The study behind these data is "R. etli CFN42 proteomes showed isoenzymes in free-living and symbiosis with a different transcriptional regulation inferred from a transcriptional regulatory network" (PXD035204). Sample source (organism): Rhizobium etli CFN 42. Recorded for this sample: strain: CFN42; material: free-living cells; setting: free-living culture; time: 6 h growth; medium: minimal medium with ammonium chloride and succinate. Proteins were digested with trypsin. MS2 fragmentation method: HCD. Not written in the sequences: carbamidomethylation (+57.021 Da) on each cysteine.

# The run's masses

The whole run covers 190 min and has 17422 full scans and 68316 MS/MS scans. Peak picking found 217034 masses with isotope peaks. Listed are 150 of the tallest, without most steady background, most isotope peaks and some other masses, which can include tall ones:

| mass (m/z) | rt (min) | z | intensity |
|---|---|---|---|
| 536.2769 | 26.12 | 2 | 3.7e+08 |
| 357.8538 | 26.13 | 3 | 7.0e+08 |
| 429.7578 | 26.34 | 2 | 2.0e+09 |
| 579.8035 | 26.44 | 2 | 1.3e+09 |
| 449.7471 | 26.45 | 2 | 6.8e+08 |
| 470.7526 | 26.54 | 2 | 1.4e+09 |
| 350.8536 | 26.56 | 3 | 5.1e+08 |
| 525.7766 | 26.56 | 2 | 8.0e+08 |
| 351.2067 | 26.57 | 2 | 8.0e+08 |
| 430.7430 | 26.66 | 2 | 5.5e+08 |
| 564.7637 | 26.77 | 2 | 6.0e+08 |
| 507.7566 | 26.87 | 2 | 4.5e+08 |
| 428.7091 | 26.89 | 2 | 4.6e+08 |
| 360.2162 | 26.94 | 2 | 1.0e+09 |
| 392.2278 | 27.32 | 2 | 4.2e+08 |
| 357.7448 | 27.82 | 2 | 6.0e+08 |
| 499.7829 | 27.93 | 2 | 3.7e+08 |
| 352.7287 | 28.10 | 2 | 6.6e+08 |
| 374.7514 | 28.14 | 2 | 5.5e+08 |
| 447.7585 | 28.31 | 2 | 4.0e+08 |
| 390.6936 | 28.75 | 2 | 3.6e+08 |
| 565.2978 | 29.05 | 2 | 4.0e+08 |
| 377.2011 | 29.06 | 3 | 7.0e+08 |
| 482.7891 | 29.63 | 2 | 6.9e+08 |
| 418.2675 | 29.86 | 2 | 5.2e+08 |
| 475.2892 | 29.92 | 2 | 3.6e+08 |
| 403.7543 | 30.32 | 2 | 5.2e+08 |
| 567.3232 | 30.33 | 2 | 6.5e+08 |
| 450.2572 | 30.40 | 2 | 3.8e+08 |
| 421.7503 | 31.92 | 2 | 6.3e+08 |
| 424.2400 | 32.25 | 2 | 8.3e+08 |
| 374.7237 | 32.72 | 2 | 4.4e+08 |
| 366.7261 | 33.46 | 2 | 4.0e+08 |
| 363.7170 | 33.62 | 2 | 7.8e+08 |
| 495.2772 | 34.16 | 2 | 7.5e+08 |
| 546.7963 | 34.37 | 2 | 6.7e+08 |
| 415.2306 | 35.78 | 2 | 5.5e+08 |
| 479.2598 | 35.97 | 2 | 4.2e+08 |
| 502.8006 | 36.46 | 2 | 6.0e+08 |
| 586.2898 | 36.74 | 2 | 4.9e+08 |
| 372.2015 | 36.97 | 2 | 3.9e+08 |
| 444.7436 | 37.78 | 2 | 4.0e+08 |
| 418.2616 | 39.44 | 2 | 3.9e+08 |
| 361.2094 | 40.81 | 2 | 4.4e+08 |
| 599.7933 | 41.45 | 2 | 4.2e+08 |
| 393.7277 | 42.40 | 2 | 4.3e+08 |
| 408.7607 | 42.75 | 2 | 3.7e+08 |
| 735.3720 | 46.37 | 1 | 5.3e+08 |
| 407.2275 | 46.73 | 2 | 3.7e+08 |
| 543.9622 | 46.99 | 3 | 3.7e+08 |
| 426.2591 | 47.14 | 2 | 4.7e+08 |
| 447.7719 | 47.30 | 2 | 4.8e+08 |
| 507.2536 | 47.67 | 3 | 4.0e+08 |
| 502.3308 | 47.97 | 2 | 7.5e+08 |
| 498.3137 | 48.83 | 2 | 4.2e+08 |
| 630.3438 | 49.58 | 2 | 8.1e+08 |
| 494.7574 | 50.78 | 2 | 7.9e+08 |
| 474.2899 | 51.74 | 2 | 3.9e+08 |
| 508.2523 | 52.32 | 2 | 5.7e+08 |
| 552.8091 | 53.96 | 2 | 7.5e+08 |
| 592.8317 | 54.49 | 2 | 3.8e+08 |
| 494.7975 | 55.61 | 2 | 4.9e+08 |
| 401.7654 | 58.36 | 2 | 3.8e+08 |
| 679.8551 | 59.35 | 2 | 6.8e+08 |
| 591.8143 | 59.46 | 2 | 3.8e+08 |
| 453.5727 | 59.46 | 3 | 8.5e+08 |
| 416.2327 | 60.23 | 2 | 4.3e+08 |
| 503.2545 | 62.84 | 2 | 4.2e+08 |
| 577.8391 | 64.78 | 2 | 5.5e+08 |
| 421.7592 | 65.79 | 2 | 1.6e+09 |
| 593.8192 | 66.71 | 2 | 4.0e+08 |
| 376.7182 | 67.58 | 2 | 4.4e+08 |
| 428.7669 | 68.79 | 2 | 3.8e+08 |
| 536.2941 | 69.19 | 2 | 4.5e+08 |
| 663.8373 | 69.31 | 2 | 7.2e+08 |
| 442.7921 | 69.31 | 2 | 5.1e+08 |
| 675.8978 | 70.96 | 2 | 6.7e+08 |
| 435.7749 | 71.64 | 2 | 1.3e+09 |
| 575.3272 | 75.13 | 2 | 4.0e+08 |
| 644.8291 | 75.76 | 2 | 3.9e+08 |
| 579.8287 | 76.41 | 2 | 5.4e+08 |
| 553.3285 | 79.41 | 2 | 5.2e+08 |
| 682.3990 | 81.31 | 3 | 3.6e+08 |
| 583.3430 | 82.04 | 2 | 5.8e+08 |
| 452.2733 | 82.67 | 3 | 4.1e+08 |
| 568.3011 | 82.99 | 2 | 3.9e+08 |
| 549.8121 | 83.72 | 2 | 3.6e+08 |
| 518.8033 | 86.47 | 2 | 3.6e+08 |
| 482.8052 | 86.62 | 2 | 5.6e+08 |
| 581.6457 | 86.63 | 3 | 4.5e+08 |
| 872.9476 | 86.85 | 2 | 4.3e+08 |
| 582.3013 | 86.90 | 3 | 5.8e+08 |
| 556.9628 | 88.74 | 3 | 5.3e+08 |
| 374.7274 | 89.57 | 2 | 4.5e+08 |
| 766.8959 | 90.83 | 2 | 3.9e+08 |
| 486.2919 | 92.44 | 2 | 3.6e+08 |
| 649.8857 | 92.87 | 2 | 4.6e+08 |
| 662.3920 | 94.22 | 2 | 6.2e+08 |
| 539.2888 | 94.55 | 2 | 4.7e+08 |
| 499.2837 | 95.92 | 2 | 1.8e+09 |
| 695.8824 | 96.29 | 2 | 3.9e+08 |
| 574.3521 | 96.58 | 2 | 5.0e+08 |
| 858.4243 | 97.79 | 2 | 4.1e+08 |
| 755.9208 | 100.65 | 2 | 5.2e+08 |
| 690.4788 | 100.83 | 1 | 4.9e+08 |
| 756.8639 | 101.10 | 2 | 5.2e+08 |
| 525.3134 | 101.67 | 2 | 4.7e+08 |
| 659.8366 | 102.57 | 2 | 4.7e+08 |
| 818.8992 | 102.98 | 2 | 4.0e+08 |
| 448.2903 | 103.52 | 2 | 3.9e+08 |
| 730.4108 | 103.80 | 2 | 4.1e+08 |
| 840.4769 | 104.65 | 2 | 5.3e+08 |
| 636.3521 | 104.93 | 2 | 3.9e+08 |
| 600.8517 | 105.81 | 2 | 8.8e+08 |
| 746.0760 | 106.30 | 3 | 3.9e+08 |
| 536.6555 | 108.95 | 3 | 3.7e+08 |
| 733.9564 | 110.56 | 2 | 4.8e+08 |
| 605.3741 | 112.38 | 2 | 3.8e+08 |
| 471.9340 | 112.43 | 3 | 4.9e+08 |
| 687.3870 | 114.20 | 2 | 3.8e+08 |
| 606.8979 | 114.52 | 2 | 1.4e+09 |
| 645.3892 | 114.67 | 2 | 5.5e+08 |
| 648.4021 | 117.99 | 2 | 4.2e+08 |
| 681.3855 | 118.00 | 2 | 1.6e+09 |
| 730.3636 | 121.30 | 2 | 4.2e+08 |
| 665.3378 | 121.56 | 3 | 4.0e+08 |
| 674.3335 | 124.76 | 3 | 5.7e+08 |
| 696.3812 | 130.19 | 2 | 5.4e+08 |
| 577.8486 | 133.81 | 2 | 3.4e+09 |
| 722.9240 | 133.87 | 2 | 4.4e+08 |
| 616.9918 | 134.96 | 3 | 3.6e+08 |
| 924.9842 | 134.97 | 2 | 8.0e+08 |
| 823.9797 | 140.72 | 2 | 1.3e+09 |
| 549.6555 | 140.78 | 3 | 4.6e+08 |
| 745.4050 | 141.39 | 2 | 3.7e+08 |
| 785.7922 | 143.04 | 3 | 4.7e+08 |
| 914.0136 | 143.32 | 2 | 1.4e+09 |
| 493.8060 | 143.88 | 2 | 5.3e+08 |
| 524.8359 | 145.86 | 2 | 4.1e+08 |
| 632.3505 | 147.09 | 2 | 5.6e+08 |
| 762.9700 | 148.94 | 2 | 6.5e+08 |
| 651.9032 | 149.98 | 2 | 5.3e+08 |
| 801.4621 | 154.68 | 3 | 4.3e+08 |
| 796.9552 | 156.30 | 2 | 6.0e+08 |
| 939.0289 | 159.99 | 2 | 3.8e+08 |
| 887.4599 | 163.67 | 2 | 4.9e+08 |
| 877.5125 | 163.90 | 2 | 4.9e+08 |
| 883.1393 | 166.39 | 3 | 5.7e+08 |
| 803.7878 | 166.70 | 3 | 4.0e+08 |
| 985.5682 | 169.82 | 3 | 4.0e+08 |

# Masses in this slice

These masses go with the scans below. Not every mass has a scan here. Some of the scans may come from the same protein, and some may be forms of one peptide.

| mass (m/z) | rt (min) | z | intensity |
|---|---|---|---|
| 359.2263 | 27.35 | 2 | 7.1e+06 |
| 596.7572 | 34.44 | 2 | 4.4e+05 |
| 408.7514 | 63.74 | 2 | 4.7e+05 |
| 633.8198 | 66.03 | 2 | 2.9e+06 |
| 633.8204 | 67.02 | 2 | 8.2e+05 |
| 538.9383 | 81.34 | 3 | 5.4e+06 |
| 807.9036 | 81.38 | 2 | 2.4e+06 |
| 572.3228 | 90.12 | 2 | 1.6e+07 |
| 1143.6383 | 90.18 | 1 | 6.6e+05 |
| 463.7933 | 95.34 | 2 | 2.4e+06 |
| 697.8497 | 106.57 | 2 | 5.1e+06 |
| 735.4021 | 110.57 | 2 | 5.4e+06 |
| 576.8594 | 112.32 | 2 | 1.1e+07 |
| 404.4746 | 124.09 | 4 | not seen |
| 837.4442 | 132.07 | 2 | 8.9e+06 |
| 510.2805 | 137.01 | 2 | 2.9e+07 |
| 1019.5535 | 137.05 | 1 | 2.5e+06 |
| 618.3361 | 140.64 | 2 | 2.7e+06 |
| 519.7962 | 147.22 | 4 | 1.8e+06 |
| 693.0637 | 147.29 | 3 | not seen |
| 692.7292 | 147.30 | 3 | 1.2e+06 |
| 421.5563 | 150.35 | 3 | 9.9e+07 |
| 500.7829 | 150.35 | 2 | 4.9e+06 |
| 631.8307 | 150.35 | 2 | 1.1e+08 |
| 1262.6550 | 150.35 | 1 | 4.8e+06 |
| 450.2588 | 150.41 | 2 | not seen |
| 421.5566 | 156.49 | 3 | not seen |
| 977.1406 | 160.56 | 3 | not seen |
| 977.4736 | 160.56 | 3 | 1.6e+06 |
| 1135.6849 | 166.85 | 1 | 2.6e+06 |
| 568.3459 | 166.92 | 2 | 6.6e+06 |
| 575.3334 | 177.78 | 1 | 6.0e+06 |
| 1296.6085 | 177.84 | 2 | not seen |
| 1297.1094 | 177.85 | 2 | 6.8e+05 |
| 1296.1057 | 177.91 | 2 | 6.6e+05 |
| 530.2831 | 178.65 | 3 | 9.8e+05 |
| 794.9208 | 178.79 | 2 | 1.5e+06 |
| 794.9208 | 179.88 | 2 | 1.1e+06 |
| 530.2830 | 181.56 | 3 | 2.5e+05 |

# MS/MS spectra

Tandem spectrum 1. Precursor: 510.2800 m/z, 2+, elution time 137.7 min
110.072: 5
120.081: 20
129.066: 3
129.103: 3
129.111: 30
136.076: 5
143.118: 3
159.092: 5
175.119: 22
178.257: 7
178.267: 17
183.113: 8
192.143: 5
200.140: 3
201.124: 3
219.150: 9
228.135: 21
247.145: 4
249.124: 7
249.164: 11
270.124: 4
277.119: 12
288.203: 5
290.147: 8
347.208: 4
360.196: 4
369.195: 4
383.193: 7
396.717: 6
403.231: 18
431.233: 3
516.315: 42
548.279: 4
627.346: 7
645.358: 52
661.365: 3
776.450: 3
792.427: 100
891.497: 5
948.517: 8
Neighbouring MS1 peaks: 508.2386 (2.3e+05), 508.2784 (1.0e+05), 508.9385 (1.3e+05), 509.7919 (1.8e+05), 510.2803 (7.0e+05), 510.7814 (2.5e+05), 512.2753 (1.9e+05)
Putative peptide: AGVFELLDR
Posterior probability: 0.99
From: Transcription antitermination protein NusB (nusB, Q2KA07)
Fragment assignments: imm F = 120.081; b2 = 129.066; y1 = 175.119; a3 = 200.140; int. VF-CO = 219.150; b3 = 228.135; int. VF = 247.145; int. FE-CO = 249.124; int. FE = 277.119; y2 = 290.147; y6^2 = 396.717; y3 = 403.231; y4 = 516.315; y5-H2O = 627.346; y5 = 645.358; y6 = 792.427; y7 = 891.497; y8 = 948.517

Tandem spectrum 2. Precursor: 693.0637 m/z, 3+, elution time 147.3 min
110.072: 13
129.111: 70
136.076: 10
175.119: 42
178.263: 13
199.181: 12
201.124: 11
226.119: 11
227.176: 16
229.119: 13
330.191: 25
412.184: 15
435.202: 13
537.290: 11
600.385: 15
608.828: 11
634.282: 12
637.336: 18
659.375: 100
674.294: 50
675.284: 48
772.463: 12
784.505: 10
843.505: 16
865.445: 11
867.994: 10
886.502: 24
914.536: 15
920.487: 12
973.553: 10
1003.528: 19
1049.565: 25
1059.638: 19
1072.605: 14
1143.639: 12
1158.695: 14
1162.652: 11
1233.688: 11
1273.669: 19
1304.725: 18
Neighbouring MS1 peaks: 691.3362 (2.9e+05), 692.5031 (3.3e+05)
Putative peptide: LDISDAHLIALAALPLHHR with an M+1 precursor
Posterior probability: 0.99
From: PIN domain nuclease of toxin-antitoxin system (GGE46_005635, A0A7W6VF09)
Fragment assignments: imm H = 110.072; y1 = 175.119; int. LI-CO = 199.181; a2 = 201.124; int. LI = 227.176; b2 = 229.119; y5^2 = 330.191; y5 = 659.375; y6 = 772.463; y7 = 843.505; b8 = 865.445; y16^2 = 867.994; y8 = 914.536; b10 = 1049.565; b11 = 1162.652; b12 = 1233.688; b13 = 1304.725

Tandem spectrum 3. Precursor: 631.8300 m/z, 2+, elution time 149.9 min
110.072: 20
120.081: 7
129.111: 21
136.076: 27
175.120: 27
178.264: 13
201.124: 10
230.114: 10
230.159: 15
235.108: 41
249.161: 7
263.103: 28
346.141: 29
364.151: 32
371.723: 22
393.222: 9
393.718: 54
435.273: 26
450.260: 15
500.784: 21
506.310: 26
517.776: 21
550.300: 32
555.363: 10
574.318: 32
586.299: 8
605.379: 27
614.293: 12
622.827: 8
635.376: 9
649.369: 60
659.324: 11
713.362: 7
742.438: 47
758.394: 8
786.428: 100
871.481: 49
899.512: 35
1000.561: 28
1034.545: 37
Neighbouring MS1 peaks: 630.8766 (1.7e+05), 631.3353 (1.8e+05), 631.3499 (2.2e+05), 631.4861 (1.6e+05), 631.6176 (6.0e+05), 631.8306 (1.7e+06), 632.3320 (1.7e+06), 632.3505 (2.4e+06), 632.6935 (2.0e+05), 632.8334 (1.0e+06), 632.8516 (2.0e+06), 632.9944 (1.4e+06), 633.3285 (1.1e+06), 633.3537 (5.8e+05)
Putative peptide: DFTLHVDFLR
Posterior probability: 0.99
From: Large ribosomal subunit protein bL25 (rplY, Q2K5U4)
Fragment assignments: imm H = 110.072; imm F = 120.081; y1 = 175.120; a2 = 235.108; b2 = 263.103; b3-H2O = 346.141; b3 = 364.151; y6^2 = 393.718; y3 = 435.273; y7^2 = 450.260; y8^2 = 500.784; y4 = 550.300; y9^2 = 574.318; a5 = 586.299; b5 = 614.293; prec-H2O^2 = 622.827; y5 = 649.369; b6 = 713.362; y6 = 786.428; y7 = 899.512; y8 = 1000.561

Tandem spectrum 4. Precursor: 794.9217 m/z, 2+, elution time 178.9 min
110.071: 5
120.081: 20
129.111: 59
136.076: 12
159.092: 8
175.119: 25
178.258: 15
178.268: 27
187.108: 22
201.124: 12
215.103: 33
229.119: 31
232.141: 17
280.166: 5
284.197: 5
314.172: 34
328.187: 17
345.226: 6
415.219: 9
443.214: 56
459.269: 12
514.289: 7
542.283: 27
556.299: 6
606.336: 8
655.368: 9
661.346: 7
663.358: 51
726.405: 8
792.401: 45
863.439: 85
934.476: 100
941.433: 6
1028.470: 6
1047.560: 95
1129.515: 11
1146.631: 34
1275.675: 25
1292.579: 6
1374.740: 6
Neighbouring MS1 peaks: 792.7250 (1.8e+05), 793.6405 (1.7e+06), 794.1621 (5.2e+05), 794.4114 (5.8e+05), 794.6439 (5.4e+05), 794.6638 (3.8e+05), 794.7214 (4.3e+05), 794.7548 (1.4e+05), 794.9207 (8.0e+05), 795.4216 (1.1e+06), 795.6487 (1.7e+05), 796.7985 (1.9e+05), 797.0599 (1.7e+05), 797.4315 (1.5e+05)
Putative peptide: DVVEVLAAEGFNIGR
Posterior probability: 0.99
From: Large ribosomal subunit protein bL9 (rplI, Q2KA96)
Fragment assignments: imm F = 120.081; y1 = 175.119; a2 = 187.108; int. VE-CO = 201.124; b2 = 215.103; int. VE = 229.119; y2 = 232.141; int. VLA = 284.197; b3 = 314.172; int. VVE = 328.187; y3 = 345.226; a4 = 415.219; b4 = 443.214; y4 = 459.269; a5 = 514.289; b5 = 542.283; y5 = 606.336; b6 = 655.368; y6 = 663.358; b7 = 726.405; y7 = 792.401; y8 = 863.439; y9 = 934.476; y10 = 1047.560; y11 = 1146.631; y12 = 1275.675; y13 = 1374.740

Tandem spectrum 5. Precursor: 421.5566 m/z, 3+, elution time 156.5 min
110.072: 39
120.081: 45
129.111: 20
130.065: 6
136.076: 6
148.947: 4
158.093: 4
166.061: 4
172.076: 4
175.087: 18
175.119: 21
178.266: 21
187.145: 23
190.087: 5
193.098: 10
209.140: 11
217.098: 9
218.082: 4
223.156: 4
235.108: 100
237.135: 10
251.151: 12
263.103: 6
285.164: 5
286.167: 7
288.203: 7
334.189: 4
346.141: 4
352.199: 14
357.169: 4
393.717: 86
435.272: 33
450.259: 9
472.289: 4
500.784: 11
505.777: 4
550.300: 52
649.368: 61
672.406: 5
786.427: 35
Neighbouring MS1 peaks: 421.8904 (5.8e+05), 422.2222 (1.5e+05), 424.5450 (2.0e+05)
Same neutral mass as scan 3, at another charge, but 7 min later. Shared peaks include scan 3's y1, y3, y4, y5, y6, y6^2, y7^2 and y8^2.
Putative peptide: DFTLHVDFLR
Posterior probability: 0.99
From: Large ribosomal subunit protein bL25 (rplY, Q2K5U4)
Fragment assignments: imm H = 110.072; imm F = 120.081; y1-NH3 = 158.093; y1 = 175.119; int. HV-CO = 209.140; int. LH-CO = 223.156; a2 = 235.108; int. HV = 237.135; int. LH = 251.151; b2 = 263.103; y2 = 288.203; y8^3 = 334.189; b3-H2O = 346.141; int. TLH = 352.199; y6^2 = 393.717; y3 = 435.272; y7^2 = 450.259; y8^2 = 500.784; y4 = 550.300; y5 = 649.368; y6 = 786.427

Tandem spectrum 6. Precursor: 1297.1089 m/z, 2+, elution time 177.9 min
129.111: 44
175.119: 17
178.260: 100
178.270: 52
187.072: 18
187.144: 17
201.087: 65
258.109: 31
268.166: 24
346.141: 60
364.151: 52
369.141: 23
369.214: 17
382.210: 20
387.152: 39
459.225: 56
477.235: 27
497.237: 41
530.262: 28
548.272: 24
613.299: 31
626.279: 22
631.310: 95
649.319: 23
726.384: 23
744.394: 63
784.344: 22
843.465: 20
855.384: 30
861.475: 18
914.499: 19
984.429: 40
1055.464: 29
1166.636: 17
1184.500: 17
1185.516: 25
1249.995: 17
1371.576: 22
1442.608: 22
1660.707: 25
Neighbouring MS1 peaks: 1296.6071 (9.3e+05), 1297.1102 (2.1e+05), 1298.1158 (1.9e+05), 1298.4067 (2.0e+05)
Putative peptide: DFTIATIVAPAGGVDESAAEAEGEAEA with an M+2 precursor
Posterior probability: 0.60
Other candidates: something unlisted (confidence 0.40)
From: Large ribosomal subunit protein bL25 (rplY, Q2K5U4), if the peptide is right
Fragment assignments: int. EG = 187.072; y2-H2O = 201.087; int. AEG = 258.109; int. VAP = 268.166; b3-H2O = 346.141; b3 = 364.151; int. PAGGV = 382.210; int. EAEG = 387.152; b4-H2O = 459.225; b4 = 477.235; int. PAGGVD = 497.237; b5-H2O = 530.262; b5 = 548.272; b6-H2O = 631.310; b6 = 649.319; b7-H2O = 744.394; b8-H2O = 843.465; b8 = 861.475; b9-H2O = 914.499

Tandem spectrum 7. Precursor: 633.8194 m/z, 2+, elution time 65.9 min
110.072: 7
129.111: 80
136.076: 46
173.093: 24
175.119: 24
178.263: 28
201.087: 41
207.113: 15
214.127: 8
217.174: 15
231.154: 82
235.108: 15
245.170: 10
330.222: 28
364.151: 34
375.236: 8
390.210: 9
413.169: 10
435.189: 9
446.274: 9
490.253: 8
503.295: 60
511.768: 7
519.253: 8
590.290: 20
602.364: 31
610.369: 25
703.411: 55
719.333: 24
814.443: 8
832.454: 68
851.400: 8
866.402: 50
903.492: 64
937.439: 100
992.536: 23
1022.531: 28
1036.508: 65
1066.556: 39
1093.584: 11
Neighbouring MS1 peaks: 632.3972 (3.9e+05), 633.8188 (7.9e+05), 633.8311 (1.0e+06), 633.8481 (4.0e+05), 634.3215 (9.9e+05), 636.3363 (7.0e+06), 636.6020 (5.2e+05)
Putative peptide: AEYAETVGATVR
Posterior probability: 0.99
From: Probable short-chain dehydrogenase protein (RHE_CH03007, Q2K5W2)
Fragment assignments: imm Y = 136.076; a2 = 173.093; y1 = 175.119; b2 = 201.087; int. YA-CO = 207.113; int. YA = 235.108; b3 = 364.151; y3 = 375.236; b4 = 435.189; y4 = 446.274; y5 = 503.295; y6 = 602.364; y7 = 703.411; y8-H2O = 814.443; y8 = 832.454; y9 = 903.492; y10 = 1066.556

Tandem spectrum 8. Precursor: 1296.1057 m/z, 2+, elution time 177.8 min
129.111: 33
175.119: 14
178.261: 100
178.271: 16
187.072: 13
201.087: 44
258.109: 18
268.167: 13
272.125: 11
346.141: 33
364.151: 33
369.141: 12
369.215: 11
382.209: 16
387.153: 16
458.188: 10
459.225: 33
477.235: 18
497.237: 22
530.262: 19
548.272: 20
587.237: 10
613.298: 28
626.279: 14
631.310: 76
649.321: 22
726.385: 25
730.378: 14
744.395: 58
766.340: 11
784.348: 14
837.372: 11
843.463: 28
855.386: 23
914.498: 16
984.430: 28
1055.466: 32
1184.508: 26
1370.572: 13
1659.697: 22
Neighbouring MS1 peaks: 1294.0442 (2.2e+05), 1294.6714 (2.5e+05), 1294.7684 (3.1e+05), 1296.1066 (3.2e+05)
Putative peptide: DFTIATIVAPAGGVDESAAEAEGEAEA
Posterior probability: 0.60
Other candidates: something unlisted (confidence 0.40)
From: Large ribosomal subunit protein bL25 (rplY, Q2K5U4), if the peptide is right
Fragment assignments: int. EG = 187.072; y2-H2O = 201.087; int. AEG = 258.109; int. VAP = 268.167; y3-H2O = 272.125; b3-H2O = 346.141; b3 = 364.151; int. PAGGV = 382.209; int. EAEG = 387.153; y5-H2O = 458.188; b4-H2O = 459.225; b4 = 477.235; int. PAGGVD = 497.237; b5-H2O = 530.262; b5 = 548.272; y6-H2O = 587.237; b6-H2O = 631.310; b6 = 649.321; b7-H2O = 744.395; b8-H2O = 843.463; b9-H2O = 914.498; y18 = 1659.697

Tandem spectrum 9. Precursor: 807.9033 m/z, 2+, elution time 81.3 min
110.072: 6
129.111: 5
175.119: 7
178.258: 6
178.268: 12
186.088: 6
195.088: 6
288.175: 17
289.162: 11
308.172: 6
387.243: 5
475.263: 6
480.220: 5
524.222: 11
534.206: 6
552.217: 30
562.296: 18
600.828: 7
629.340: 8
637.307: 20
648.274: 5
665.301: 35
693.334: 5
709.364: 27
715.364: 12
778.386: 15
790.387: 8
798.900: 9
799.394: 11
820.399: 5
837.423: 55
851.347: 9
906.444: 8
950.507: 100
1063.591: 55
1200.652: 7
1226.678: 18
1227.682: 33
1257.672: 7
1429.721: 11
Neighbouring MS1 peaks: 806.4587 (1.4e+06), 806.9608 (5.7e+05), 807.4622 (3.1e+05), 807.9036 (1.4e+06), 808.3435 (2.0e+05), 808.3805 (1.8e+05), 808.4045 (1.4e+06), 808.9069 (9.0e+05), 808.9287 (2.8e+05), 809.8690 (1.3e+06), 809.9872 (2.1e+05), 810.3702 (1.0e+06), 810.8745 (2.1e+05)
Putative peptide: GQGDGHIIQFSSVGGR
Posterior probability: 0.99
From: Probable short-chain dehydrogenase protein (RHE_CH03007, Q2K5W2)
Fragment assignments: imm H = 110.072; y1 = 175.119; b2 = 186.088; int. GH = 195.088; y3 = 289.162; int. GHI = 308.172; y5 = 475.263; a6 = 524.222; b6-H2O = 534.206; b6 = 552.217; y6 = 562.296; y11^2 = 600.828; y12^2 = 629.340; a7 = 637.307; b7-NH3 = 648.274; b7 = 665.301; y7 = 709.364; y14^2 = 715.364; b8 = 778.386; prec-H2O^2 = 798.900; prec-NH3^2 = 799.394; y8-NH3 = 820.399; y8 = 837.423; b9 = 906.444; y9 = 950.507; y10 = 1063.591; y11 = 1200.652; y12 = 1257.672; y14 = 1429.721

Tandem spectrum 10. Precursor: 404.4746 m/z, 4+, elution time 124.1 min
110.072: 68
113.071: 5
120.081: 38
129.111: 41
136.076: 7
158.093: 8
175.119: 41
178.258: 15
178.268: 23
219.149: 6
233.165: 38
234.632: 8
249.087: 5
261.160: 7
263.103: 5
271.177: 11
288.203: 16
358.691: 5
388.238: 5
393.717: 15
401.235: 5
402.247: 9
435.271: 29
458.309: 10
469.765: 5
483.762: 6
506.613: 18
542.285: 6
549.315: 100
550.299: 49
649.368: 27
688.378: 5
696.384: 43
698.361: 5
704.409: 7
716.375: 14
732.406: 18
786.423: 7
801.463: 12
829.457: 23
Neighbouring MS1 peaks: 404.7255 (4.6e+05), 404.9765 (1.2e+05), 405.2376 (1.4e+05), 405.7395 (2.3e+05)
Relative to scan 5, the neutral mass is about 352.22 Da heavier. Shared peaks include scan 5's y1, y2, y3, y4, y5, y6 and y6^2.
Putative peptide: PVRDFTLHVDFLR
Posterior probability: 0.99
From: Large ribosomal subunit protein bL25 (rplY, Q2K5U4)
Fragment assignments: imm H = 110.072; imm F = 120.081; y1-NH3 = 158.093; y1 = 175.119; int. FL-CO = 233.165; b4^2 = 234.632; int. FL = 261.160; int. DF = 263.103; y2-NH3 = 271.177; y2 = 288.203; b6^2 = 358.691; y6^2 = 393.717; y3 = 435.271; b8^2 = 483.762; y12^3 = 506.613; y4 = 550.299; y5 = 649.368; a6 = 688.378; b6-H2O = 698.361; b6 = 716.375; y6 = 786.423; a7 = 801.463; b7 = 829.457

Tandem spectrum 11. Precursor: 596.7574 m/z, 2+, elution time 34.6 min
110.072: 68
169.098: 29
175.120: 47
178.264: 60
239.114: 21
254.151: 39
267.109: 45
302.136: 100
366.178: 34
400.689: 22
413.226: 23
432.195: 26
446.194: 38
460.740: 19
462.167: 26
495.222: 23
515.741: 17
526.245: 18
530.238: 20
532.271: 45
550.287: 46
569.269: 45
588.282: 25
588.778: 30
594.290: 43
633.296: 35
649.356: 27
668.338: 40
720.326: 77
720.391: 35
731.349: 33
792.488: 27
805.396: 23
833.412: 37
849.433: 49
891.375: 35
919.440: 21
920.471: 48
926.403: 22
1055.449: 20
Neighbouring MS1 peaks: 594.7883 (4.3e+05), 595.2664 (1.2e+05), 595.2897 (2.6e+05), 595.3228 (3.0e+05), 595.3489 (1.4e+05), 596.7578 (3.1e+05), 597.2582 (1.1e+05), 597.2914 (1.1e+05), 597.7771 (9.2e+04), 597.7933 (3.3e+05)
Putative peptide: HEVEVHCPAD
Posterior probability: 0.99
From: Large ribosomal subunit protein bL25 (rplY, Q2K5U4)
Fragment assignments: imm H = 110.072; a2 = 239.114; b2 = 267.109; y3 = 302.136; b3 = 366.178; b7^2 = 446.194; y4 = 462.167; b4 = 495.222; b9^2 = 530.238; b5 = 594.290; b6 = 731.349; b7 = 891.375; y8 = 926.403; y9 = 1055.449

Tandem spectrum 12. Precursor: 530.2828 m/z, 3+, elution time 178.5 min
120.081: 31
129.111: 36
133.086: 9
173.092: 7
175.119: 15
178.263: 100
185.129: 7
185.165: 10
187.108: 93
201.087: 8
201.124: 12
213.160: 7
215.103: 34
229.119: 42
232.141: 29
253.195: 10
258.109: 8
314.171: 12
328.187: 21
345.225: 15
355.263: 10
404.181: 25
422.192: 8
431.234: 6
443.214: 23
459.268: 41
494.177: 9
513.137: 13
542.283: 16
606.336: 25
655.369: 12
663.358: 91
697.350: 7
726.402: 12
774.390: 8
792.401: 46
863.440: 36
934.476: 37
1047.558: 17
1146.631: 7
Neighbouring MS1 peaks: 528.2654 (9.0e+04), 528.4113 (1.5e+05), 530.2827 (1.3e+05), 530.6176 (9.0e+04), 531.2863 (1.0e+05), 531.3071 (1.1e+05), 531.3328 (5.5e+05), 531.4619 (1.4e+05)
Same neutral mass as scan 4, at another charge and at about the same time. Shared peaks include that scan's y4, y5, y6, y7, y8, y9, y10 and y11.
Putative peptide: DVVEVLAAEGFNIGR
Posterior probability: 0.99
From: Large ribosomal subunit protein bL9 (rplI, Q2KA96)
Fragment assignments: imm F = 120.081; int. AE-CO = 173.092; y1 = 175.119; int. LA = 185.129; int. VL-CO = 185.165; a2 = 187.108; int. AE = 201.087; int. VE-CO = 201.124; int. VL = 213.160; b2 = 215.103; int. VE = 229.119; y2 = 232.141; int. AEG = 258.109; b3 = 314.171; int. VVE = 328.187; y3 = 345.225; b4 = 443.214; y4 = 459.268; b5 = 542.283; y5 = 606.336; b6 = 655.369; y6 = 663.358; b7 = 726.402; y7-H2O = 774.390; y7 = 792.401; y8 = 863.440; y9 = 934.476; y10 = 1047.558; y11 = 1146.631

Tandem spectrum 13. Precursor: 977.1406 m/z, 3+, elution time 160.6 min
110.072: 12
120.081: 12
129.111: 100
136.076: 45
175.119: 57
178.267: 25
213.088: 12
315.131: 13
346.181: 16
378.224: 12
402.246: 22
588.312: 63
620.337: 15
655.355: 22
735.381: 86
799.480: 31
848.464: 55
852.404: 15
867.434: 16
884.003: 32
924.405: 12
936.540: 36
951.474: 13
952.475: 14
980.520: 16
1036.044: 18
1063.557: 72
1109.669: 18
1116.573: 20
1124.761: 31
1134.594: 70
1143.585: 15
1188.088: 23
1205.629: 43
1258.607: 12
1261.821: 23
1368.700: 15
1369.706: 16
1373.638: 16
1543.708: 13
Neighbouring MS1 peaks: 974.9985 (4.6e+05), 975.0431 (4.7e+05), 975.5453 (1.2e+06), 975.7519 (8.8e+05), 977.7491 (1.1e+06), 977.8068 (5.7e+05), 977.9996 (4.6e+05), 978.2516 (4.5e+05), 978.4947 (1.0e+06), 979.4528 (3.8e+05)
Putative peptide: GEQALRPDIYDDTSYAASQLFGEQVR
Posterior probability: 0.99
From: Hypothetical conserved protein (RHE_PE00062, Q2K057)
Fragment assignments: imm F = 120.081; imm Y = 136.076; y1 = 175.119; int. PD = 213.088; b3 = 315.131; y3 = 402.246; y5 = 588.312; b6 = 655.355; y6 = 735.381; y7 = 848.464; b8 = 867.434; b9 = 980.520; y9 = 1063.557; y10-H2O = 1116.573; y10 = 1134.594; b10 = 1143.585; y11 = 1205.629; b11 = 1258.607; y12 = 1368.700; y12 iso1 = 1369.706; b12 = 1373.638; b14-H2O = 1543.708

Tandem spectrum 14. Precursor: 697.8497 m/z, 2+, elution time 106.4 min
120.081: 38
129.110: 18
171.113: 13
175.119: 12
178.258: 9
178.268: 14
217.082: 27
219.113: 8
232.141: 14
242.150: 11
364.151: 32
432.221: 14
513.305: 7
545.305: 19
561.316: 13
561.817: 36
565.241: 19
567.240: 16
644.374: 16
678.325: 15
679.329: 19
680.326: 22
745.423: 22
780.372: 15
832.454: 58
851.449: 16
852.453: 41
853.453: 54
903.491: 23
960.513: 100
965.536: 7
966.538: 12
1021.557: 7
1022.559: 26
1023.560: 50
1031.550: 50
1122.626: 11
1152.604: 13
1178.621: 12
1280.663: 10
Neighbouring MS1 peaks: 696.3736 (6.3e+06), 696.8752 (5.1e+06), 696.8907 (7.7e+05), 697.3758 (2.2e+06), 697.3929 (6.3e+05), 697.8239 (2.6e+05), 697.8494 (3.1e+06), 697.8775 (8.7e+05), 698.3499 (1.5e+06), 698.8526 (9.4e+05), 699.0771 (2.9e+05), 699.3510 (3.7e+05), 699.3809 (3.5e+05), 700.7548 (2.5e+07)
Putative peptide: TDFAGASTVLAEGR
Posterior probability: 0.99
From: Probable short-chain dehydrogenase protein (RHE_CH03007, Q2K5W2)
Fragment assignments: imm F = 120.081; y1 = 175.119; b2 = 217.082; int. FA = 219.113; y2 = 232.141; b3 = 364.151; y4 = 432.221; y5 = 545.305; y6 = 644.374; y7 = 745.423; y8 = 832.454; y9 = 903.491; y10 = 960.513; y11 = 1031.550; y12 = 1178.621

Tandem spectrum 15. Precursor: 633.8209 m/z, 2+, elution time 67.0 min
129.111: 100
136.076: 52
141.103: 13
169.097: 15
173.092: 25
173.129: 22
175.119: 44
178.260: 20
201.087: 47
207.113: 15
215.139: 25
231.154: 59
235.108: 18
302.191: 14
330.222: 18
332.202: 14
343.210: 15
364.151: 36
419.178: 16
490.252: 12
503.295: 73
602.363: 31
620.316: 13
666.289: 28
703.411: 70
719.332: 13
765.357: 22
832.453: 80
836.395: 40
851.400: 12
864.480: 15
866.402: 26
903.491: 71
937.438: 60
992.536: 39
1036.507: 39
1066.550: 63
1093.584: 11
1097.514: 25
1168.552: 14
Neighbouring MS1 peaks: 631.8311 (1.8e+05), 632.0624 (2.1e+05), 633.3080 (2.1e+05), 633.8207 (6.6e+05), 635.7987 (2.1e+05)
The same precursor as scan 7. Shared peaks include that scan's b3, y1, y5, y6, y7, y8, y9 and y10.
Putative peptide: AEYAETVGATVR
Posterior probability: 0.99
From: Probable short-chain dehydrogenase protein (RHE_CH03007, Q2K5W2)
Fragment assignments: imm Y = 136.076; a2 = 173.092; y1 = 175.119; b2 = 201.087; int. YA-CO = 207.113; int. YA = 235.108; b3 = 364.151; y5 = 503.295; y6 = 602.363; y7 = 703.411; y8 = 832.453; y9 = 903.491; y10 = 1066.550

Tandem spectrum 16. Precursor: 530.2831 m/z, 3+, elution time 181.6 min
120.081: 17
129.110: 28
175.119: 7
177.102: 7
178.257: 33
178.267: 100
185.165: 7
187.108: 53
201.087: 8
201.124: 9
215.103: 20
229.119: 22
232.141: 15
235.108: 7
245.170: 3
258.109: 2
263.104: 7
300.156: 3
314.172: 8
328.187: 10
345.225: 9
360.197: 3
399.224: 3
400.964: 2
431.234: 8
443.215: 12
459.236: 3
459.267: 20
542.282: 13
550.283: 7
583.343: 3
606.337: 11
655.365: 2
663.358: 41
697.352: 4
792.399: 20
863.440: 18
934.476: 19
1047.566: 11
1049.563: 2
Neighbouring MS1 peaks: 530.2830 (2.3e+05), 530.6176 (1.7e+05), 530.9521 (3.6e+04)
Same precursor as scan 12, but 3 min later. Shared peaks include that scan's y3, y4, y5, y6, y7, y8, y9 and y10.
Putative peptide: DVVEVLAAEGFNIGR
Posterior probability: 0.99
From: Large ribosomal subunit protein bL9 (rplI, Q2KA96)
Fragment assignments: imm F = 120.081; y1 = 175.119; a2 = 187.108; int. AE = 201.087; int. VE-CO = 201.124; b2 = 215.103; int. VE = 229.119; y2 = 232.141; int. AEG = 258.109; b3 = 314.172; int. VVE = 328.187; y3 = 345.225; b4 = 443.215; y4 = 459.267; b5 = 542.282; y5 = 606.337; b6 = 655.365; y6 = 663.358; y7 = 792.399; y8 = 863.440; y9 = 934.476; y10 = 1047.566

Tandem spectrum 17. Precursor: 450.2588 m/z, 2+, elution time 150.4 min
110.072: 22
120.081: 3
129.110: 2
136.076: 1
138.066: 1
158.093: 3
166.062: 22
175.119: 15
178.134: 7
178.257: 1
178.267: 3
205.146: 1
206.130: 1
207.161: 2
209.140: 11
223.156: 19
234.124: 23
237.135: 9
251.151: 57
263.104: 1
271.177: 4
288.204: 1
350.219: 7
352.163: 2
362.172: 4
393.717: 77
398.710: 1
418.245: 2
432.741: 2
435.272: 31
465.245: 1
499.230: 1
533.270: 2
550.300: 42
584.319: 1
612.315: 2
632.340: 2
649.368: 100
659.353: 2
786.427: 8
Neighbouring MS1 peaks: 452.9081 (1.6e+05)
Against scan 3, the neutral mass is about 363.14 Da lighter. Recurring here: that scan's y1, y3, y4, y5, y6 and y6^2. Shifted by that mass: that scan's b5 to 251.151 (b2 here), b6 to 350.219 (b3 here).
Putative peptide: LHVDFLR
Posterior probability: 0.99
From: Large ribosomal subunit protein bL25 (rplY, Q2K5U4)
Fragment assignments: imm H = 110.072; imm F = 120.081; y1-NH3 = 158.093; y1 = 175.119; int. HV-CO = 209.140; a2 = 223.156; int. HV = 237.135; b2 = 251.151; int. DF = 263.104; y2-NH3 = 271.177; y2 = 288.204; b3 = 350.219; int. HVD = 352.163; int. VDF = 362.172; y6^2 = 393.717; y3-NH3 = 418.245; y3 = 435.272; b4 = 465.245; int. HVDF = 499.230; y4-NH3 = 533.270; y4 = 550.300; a5 = 584.319; b5 = 612.315; y5-NH3 = 632.340; y5 = 649.368; y6 = 786.427

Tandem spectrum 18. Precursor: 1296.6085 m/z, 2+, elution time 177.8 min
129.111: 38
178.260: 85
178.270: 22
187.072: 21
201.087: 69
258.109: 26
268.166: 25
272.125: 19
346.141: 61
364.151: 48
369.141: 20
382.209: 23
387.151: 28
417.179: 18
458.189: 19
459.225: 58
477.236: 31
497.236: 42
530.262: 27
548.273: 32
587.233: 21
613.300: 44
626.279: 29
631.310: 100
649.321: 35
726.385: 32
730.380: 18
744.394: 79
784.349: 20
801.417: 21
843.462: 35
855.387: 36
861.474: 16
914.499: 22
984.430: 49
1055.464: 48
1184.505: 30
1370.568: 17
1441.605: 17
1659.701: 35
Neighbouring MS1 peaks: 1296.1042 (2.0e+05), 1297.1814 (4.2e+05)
Putative peptide: DFTIATIVAPAGGVDESAAEAEGEAEA with an M+1 precursor
Posterior probability: 0.60
Other candidates: something unlisted (confidence 0.40)
From: Large ribosomal subunit protein bL25 (rplY, Q2K5U4), if the peptide is right
Fragment assignments: int. EG = 187.072; y2-H2O = 201.087; int. AEG = 258.109; int. VAP = 268.166; y3-H2O = 272.125; b3-H2O = 346.141; b3 = 364.151; int. PAGGV = 382.209; int. EAEG = 387.151; y5-H2O = 458.189; b4-H2O = 459.225; b4 = 477.236; int. PAGGVD = 497.236; b5-H2O = 530.262; b5 = 548.273; y6-H2O = 587.233; b6-H2O = 631.310; b6 = 649.321; b7-H2O = 744.394; b8-H2O = 843.462; b8 = 861.474; b9-H2O = 914.499; y18 = 1659.701

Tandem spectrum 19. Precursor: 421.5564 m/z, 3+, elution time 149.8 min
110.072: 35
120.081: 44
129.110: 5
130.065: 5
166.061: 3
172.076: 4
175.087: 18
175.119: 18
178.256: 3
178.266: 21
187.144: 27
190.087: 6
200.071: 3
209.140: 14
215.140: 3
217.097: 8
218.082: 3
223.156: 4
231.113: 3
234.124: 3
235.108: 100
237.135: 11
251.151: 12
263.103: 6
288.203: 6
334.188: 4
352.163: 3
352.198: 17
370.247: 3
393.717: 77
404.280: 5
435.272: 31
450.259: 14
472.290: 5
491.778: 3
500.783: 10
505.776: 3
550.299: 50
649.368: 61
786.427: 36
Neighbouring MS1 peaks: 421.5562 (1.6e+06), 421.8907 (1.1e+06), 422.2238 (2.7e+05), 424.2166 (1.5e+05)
Same precursor as scan 5, but 7 min earlier. Shared peaks include scan 5's y2, y3, y4, y5, y6, y6^2, y7^2 and y8^2.
Putative peptide: DFTLHVDFLR
Posterior probability: 0.99
From: Large ribosomal subunit protein bL25 (rplY, Q2K5U4)
Fragment assignments: imm H = 110.072; imm F = 120.081; y1 = 175.119; int. TL-CO = 187.144; int. HV-CO = 209.140; int. TL = 215.140; int. LH-CO = 223.156; a2 = 235.108; int. HV = 237.135; int. LH = 251.151; b2 = 263.103; y2 = 288.203; int. TLH-H2O = 334.188; int. HVD = 352.163; int. TLH = 352.198; y6^2 = 393.717; y3 = 435.272; y7^2 = 450.259; y8-H2O^2 = 491.778; y8^2 = 500.783; y4 = 550.299; y5 = 649.368; y6 = 786.427

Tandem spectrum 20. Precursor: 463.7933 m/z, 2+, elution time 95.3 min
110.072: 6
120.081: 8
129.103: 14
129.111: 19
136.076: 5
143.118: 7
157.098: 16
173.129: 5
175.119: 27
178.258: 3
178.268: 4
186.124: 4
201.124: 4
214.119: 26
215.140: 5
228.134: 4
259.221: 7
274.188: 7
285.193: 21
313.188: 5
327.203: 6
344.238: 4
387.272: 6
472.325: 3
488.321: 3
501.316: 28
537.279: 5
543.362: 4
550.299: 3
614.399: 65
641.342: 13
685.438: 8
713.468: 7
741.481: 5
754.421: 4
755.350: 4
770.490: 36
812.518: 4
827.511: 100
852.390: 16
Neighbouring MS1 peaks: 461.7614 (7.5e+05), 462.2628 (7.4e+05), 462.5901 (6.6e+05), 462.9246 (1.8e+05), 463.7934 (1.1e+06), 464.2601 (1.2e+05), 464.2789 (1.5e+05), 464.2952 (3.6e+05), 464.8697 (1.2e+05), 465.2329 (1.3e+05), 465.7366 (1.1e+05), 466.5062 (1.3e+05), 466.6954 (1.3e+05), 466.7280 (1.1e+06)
Putative peptide: VGGVLNIVR
Posterior probability: 0.99
From: Large ribosomal subunit protein bL25 (rplY, Q2K5U4)
Fragment assignments: a2 = 129.103; b2 = 157.098; y1 = 175.119; a3 = 186.124; b3 = 214.119; int. LN = 228.134; y2 = 274.188; a4 = 285.193; b4 = 313.188; int. VLN = 327.203; y3 = 387.272; y4 = 501.316; y5 = 614.399; y6 = 713.468; y7 = 770.490; y8 = 827.511

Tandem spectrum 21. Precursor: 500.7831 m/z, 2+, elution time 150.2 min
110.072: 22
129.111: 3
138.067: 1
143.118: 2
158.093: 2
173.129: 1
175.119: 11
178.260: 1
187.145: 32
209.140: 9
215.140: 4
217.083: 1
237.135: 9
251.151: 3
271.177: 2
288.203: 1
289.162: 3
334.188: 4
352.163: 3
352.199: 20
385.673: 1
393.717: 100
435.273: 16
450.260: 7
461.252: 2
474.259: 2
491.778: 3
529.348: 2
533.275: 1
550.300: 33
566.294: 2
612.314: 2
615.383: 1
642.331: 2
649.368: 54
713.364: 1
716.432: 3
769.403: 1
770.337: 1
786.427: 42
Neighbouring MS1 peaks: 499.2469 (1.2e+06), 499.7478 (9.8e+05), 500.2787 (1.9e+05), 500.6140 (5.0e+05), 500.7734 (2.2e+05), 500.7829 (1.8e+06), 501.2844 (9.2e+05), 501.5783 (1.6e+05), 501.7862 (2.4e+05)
Against scan 17, the neutral mass is about 101.05 Da heavier. Shared peaks include that scan's y1, y2, y3, y4, y5, y6 and y6^2. Moved by the same mass: that scan's b2 to 352.199 (b3 here), b4 to 566.294 (b5 here), b5 to 713.364 (b6 here).
Putative peptide: TLHVDFLR
Posterior probability: 0.99
From: Large ribosomal subunit protein bL25 (rplY, Q2K5U4)
Fragment assignments: imm H = 110.072; y1-NH3 = 158.093; y1 = 175.119; a2 = 187.145; int. HV-CO = 209.140; b2 = 215.140; int. HV = 237.135; int. LH = 251.151; y2-NH3 = 271.177; y2 = 288.203; b3-H2O = 334.188; int. HVD = 352.163; b3 = 352.199; y6^2 = 393.717; y3 = 435.273; y7^2 = 450.260; prec-H2O^2 = 491.778; y4-NH3 = 533.275; y4 = 550.300; b5 = 566.294; y5 = 649.368; b6 = 713.364; y6-NH3 = 769.403; y6 = 786.427

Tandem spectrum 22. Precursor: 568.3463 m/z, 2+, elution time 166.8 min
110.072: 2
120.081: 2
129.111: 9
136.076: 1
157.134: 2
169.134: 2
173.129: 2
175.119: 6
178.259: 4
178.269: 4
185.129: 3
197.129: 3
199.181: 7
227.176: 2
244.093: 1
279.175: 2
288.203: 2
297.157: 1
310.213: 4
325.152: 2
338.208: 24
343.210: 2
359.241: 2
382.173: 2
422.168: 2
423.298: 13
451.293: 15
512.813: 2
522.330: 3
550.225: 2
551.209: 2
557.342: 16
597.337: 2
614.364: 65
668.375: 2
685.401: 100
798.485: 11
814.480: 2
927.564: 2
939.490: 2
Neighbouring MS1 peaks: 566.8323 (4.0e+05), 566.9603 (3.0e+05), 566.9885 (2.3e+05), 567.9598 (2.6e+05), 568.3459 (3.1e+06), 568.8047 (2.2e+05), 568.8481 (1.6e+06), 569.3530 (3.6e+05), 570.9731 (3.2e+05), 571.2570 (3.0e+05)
Putative peptide: (pyro)-QILIAGPTALR
Posterior probability: 0.99
From: ABC transporter protein (RHE_CH02346, Q2K7R0)
Fragment assignments: int. IA-CO = 157.134; y1 = 175.119; int. IA = 185.129; a2 = 197.129; int. IL-CO = 199.181; int. IL = 227.176; y5^2 = 279.175; y2 = 288.203; a3 = 310.213; b3 = 338.208; y3 = 359.241; a4 = 423.298; b4 = 451.293; b5 = 522.330; y5 = 557.342; y6-NH3 = 597.337; y6 = 614.364; y7-NH3 = 668.375; y7 = 685.401; y8 = 798.485

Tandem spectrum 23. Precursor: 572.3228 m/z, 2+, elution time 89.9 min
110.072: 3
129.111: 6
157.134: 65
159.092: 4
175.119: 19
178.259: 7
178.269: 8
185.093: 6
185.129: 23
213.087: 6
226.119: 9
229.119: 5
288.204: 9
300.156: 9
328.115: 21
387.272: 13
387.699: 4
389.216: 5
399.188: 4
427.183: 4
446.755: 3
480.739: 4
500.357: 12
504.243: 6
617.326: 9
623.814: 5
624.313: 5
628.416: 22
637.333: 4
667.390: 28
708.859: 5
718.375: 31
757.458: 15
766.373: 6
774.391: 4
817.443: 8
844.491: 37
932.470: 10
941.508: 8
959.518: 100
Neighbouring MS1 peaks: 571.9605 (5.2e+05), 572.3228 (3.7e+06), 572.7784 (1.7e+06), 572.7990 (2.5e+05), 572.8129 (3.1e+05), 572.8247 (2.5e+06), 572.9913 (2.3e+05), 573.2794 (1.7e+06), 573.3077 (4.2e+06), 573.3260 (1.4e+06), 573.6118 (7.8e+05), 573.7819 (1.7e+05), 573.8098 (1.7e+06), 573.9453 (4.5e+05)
Putative peptide: ALDSEQIVIR
Posterior probability: 0.99
From: ABC transporter protein (RHE_CH02346, Q2K7R0)
Fragment assignments: a2 = 157.134; y1 = 175.119; b2 = 185.129; int. LD = 229.119; y2 = 288.204; b3 = 300.156; y3 = 387.272; y4 = 500.357; y5 = 628.416; y6 = 757.458; y7 = 844.491; y8-H2O = 941.508; y8 = 959.518
Probable second peptide in the scan: DPDVTIDVDR (2+, m/z 572.78): b2 = 213.087; b3 = 328.115; y3 = 389.216; b4 = 427.183; y4 = 504.243; y5 = 617.326; y6 = 718.375; y7 = 817.443; y8 = 932.470

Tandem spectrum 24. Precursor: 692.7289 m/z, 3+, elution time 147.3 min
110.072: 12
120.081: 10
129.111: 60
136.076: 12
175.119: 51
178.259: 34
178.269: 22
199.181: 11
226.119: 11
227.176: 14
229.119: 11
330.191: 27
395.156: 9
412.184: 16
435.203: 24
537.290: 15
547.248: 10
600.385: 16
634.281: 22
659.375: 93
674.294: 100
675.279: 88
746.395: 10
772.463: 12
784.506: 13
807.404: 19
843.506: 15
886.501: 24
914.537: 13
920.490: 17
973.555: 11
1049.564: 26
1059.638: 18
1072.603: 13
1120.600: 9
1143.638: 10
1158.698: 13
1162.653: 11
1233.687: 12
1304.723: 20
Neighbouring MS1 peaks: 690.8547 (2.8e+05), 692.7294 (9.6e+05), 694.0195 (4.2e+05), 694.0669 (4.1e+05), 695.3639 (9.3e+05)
Putative peptide: LDISDAHLIALAALPLHHR
Posterior probability: 0.90
From: PIN domain nuclease of toxin-antitoxin system (GGE46_005635, A0A7W6VF09)
Fragment assignments: imm H = 110.072; y1 = 175.119; b2 = 229.119; y5^2 = 330.191; y5 = 659.375; y6 = 772.463; y8 = 914.537; b10 = 1049.564; b11 = 1162.653; b12 = 1233.687; b13 = 1304.723

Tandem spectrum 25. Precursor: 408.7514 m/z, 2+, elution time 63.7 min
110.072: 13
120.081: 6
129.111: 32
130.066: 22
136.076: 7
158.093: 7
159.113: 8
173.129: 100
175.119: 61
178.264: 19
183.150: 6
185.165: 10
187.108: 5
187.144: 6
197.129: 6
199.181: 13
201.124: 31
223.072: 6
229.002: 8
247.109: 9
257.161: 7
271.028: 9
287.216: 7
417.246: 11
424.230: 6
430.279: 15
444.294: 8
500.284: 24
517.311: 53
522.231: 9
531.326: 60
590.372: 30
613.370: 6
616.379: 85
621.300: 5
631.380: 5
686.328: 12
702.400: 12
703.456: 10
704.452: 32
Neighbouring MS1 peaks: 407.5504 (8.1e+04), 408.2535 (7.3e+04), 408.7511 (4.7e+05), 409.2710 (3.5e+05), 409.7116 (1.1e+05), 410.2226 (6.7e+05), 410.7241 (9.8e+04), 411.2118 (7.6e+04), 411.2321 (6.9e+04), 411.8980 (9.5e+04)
Putative peptide: SIVSGVVR
Posterior probability: 0.85
Other candidates: something unlisted (confidence 0.15)
From: Transcription antitermination protein NusB (nusB, Q2KA07)
Fragment assignments: y1-NH3 = 158.093; int. VS-CO = 159.113; a2 = 173.129; y1 = 175.119; int. VS = 187.108; b2 = 201.124; y2-NH3 = 257.161; y4 = 430.279; y5-NH3 = 500.284; y5 = 517.311; y6 = 616.379

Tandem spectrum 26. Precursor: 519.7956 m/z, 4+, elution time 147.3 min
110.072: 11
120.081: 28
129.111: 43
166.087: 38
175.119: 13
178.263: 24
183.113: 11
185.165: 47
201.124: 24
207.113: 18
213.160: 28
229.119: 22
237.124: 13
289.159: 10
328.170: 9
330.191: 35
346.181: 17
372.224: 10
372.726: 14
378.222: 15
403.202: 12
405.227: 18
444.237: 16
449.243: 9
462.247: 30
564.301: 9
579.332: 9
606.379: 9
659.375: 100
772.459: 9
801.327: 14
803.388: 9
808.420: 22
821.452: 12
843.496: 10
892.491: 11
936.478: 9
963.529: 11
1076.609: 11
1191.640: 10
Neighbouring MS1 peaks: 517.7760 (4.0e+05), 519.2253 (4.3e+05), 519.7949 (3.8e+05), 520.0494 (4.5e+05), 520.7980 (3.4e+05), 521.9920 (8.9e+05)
Same neutral mass as scan 24, in a different charge state and at about the same time. Shared peaks include scan 24's b2, y1, y5, y5^2 and y6.
Putative peptide: LDISDAHLIALAALPLHHR
Posterior probability: 0.90
From: PIN domain nuclease of toxin-antitoxin system (GGE46_005635, A0A7W6VF09)
Fragment assignments: imm H = 110.072; y1 = 175.119; a2 = 201.124; b2 = 229.119; y5^2 = 330.191; y6-NH3^2 = 378.222; y11^2 = 606.379; y5 = 659.375; y6 = 772.459; y7 = 843.496

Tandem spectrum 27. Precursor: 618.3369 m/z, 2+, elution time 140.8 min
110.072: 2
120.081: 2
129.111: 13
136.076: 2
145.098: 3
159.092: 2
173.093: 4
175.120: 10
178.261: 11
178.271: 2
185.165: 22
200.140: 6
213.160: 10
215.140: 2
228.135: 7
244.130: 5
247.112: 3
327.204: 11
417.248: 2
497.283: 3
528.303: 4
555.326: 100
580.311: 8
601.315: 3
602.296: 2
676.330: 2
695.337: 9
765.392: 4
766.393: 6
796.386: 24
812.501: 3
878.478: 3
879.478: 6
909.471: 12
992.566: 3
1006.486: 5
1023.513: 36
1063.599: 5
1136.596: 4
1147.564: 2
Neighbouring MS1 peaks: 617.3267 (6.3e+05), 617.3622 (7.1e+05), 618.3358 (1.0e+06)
Putative peptide: VLNLTDYLER
Posterior probability: 0.99
From: Sorbitol/mannitol ABC transporter, ATP-binding protein (smoK, Q2K402)
Fragment assignments: imm Y = 136.076; y1 = 175.120; a2 = 185.165; int. LN-CO = 200.140; b2 = 213.160; int. LT = 215.140; int. LN = 228.135; b3 = 327.204; y3 = 417.248; y4 = 580.311; y5 = 695.337; y6 = 796.386; y7 = 909.471; y8-NH3 = 1006.486; y8 = 1023.513; y9 = 1136.596

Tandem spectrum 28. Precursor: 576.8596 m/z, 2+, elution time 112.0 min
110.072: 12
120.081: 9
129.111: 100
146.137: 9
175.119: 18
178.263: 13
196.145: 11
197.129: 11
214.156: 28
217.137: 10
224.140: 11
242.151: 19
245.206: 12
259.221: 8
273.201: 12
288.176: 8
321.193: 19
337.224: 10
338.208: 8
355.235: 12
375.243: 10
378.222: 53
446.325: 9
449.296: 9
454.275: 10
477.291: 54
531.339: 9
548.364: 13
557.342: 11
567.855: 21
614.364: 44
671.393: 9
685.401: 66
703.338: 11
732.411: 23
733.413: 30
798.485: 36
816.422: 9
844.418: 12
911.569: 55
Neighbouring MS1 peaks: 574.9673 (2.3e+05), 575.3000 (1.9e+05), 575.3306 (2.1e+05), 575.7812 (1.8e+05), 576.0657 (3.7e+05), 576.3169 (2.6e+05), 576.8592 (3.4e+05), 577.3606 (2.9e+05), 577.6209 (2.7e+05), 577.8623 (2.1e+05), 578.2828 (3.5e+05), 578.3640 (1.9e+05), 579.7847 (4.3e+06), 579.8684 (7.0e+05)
Relative to scan 22, the neutral mass is about 17.03 Da heavier. The peaks in common include scan 22's y1, y5, y6, y7 and y8. Shifted by that mass: scan 22's b3 to 355.235.
Putative peptide: QILIAGPTALR
Posterior probability: 0.99
From: ABC transporter protein (RHE_CH02346, Q2K7R0)
Fragment assignments: y1 = 175.119; a2 = 214.156; b2-H2O = 224.140; b2 = 242.151; b3-H2O = 337.224; b3-NH3 = 338.208; b3 = 355.235; y5 = 557.342; prec-H2O^2 = 567.855; y6 = 614.364; y7 = 685.401; y8 = 798.485; y9 = 911.569

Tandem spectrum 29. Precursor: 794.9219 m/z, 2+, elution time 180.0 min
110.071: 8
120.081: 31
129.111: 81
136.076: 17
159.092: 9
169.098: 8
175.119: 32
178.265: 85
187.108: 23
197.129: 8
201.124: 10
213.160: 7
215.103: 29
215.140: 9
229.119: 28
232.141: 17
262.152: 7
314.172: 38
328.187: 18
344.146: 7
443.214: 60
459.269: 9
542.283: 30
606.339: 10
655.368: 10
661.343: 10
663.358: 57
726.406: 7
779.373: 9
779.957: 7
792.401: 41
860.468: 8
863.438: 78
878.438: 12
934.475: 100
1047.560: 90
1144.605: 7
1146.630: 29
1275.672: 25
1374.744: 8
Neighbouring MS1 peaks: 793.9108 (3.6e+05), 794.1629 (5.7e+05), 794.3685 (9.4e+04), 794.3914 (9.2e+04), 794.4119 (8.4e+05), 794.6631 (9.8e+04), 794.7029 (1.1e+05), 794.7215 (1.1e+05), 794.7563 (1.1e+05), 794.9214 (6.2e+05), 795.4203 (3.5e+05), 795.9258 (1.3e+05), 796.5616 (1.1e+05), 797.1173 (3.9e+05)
Same precursor as scan 4. Shared peaks include scan 4's y6, y7, y8, y9, y10, y11, y12 and y13.
Putative peptide: DVVEVLAAEGFNIGR
Posterior probability: 0.99
From: Large ribosomal subunit protein bL9 (rplI, Q2KA96)
Fragment assignments: imm F = 120.081; y1 = 175.119; a2 = 187.108; int. VE-CO = 201.124; int. VL = 213.160; b2 = 215.103; int. VE = 229.119; y2 = 232.141; b3 = 314.172; int. VVE = 328.187; b4 = 443.214; y4 = 459.269; b5 = 542.283; y5 = 606.339; b6 = 655.368; y6 = 663.358; b7 = 726.406; y7 = 792.401; y8 = 863.438; y9 = 934.475; y10 = 1047.560; y11 = 1146.630; y12 = 1275.672; y13 = 1374.744

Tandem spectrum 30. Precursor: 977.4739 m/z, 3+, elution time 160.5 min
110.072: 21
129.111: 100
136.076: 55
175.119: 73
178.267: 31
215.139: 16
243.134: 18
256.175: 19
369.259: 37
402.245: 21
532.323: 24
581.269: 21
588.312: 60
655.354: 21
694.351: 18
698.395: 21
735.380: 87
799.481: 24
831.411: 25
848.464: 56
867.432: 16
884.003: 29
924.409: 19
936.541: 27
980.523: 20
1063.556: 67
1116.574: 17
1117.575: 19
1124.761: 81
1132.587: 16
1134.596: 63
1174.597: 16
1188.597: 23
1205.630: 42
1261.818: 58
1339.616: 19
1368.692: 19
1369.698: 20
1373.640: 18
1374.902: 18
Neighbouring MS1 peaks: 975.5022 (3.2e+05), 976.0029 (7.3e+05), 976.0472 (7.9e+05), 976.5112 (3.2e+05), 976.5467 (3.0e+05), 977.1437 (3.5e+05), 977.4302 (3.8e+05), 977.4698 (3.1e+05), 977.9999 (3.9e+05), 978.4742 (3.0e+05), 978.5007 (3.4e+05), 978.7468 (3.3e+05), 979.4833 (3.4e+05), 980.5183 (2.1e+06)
Putative peptide: GEQALRPDIYDDTSYAASQLFGEQVR with an M+1 precursor
Posterior probability: 0.99
From: Hypothetical conserved protein (RHE_PE00062, Q2K057)
Fragment assignments: imm Y = 136.076; y1 = 175.119; y3 = 402.245; y5 = 588.312; b6 = 655.354; y6 = 735.380; y7 = 848.464; b8 = 867.432; b9 = 980.523; y9 = 1063.556; y10-H2O = 1116.574; y10-NH3 = 1117.575; y10 = 1134.596; y11-NH3 = 1188.597; y11 = 1205.630; y12 = 1368.692; y12 iso1 = 1369.698; b12 = 1373.640

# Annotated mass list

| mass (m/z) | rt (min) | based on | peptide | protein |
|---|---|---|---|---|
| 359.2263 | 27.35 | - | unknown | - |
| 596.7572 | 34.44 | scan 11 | HEVEVHCPAD | rplY |
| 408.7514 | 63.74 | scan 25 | SIVSGVVR | nusB |
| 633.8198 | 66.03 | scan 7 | AEYAETVGATVR | Probable short-chain dehydrogenase protein (Q2K5W2) |
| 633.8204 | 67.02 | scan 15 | AEYAETVGATVR | Probable short-chain dehydrogenase protein (Q2K5W2) |
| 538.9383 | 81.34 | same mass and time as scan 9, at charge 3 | GQGDGHIIQFSSVGGR | Probable short-chain dehydrogenase protein (Q2K5W2) |
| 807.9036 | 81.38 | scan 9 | GQGDGHIIQFSSVGGR | Probable short-chain dehydrogenase protein (Q2K5W2) |
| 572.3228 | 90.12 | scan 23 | ALDSEQIVIR | ABC transporter protein (Q2K7R0) |
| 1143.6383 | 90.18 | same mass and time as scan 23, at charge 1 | ALDSEQIVIR | ABC transporter protein (Q2K7R0) |
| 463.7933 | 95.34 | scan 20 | VGGVLNIVR | rplY |
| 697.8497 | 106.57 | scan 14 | TDFAGASTVLAEGR | Probable short-chain dehydrogenase protein (Q2K5W2) |
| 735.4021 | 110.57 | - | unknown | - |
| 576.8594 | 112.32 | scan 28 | QILIAGPTALR | ABC transporter protein (Q2K7R0) |
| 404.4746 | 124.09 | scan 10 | PVRDFTLHVDFLR | rplY |
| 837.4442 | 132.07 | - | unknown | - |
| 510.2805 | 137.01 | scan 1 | AGVFELLDR | nusB |
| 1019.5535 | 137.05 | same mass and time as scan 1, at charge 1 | AGVFELLDR | nusB |
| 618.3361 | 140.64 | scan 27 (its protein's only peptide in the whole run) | VLNLTDYLER | smoK (rests on one peptide) |
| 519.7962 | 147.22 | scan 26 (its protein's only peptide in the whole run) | LDISDAHLIALAALPLHHR | PIN domain nuclease of toxin-antitoxin system (A0A7W6VF09) (rests on one peptide) |
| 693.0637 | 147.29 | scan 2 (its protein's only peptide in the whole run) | LDISDAHLIALAALPLHHR with an M+1 precursor | PIN domain nuclease of toxin-antitoxin system (A0A7W6VF09) (rests on one peptide) |
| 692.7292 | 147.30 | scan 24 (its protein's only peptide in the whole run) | LDISDAHLIALAALPLHHR | PIN domain nuclease of toxin-antitoxin system (A0A7W6VF09) (rests on one peptide) |
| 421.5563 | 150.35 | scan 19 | DFTLHVDFLR | rplY |
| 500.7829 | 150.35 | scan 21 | TLHVDFLR | rplY |
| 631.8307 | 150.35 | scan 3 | DFTLHVDFLR | rplY |
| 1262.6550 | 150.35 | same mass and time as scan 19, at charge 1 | DFTLHVDFLR | rplY |
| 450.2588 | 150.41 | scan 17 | LHVDFLR | rplY |
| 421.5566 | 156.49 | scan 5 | DFTLHVDFLR | rplY |
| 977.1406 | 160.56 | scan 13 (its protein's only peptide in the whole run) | GEQALRPDIYDDTSYAASQLFGEQVR | Hypothetical conserved protein (Q2K057) (rests on one peptide) |
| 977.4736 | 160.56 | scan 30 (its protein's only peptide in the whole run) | GEQALRPDIYDDTSYAASQLFGEQVR with an M+1 precursor | Hypothetical conserved protein (Q2K057) (rests on one peptide) |
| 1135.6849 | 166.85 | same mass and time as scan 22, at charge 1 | (pyro)-QILIAGPTALR | ABC transporter protein (Q2K7R0) |
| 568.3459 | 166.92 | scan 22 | (pyro)-QILIAGPTALR | ABC transporter protein (Q2K7R0) |
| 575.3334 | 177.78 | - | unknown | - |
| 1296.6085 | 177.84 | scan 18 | DFTIATIVAPAGGVDESAAEAEGEAEA with an M+1 precursor (uncertain) | rplY, if the peptide is right |
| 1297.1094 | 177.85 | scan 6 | DFTIATIVAPAGGVDESAAEAEGEAEA with an M+2 precursor (uncertain) | rplY, if the peptide is right |
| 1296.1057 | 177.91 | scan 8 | DFTIATIVAPAGGVDESAAEAEGEAEA (uncertain) | rplY, if the peptide is right |
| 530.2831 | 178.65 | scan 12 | DVVEVLAAEGFNIGR | rplI |
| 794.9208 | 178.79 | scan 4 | DVVEVLAAEGFNIGR | rplI |
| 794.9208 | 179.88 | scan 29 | DVVEVLAAEGFNIGR | rplI |
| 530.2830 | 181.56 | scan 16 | DVVEVLAAEGFNIGR | rplI |

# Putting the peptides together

- Scans 1 and 25: 2 peptides of Transcription antitermination protein NusB (nusB, Q2KA07). These scans cover residues 68-75 and 107-115 of its 160 residues.
- Scans 3, 5, 10, 11, 17, 19, 20 and 21: 6 peptides of Large ribosomal subunit protein bL25 (rplY, Q2K5U4). These scans cover residues 85-97 and 123-141 of its 204 residues. Scans 6, 8 and 18 may belong here too.
- Scans 7, 9, 14 and 15: 3 peptides of Probable short-chain dehydrogenase protein (RHE_CH03007, Q2K5W2). These scans cover residues 124-139 and 183-208 of its 290 residues.
- Scans 22, 23 and 28: 2 peptides of ABC transporter protein (RHE_CH02346, Q2K7R0). These scans cover residues 56-76 of its 203 residues.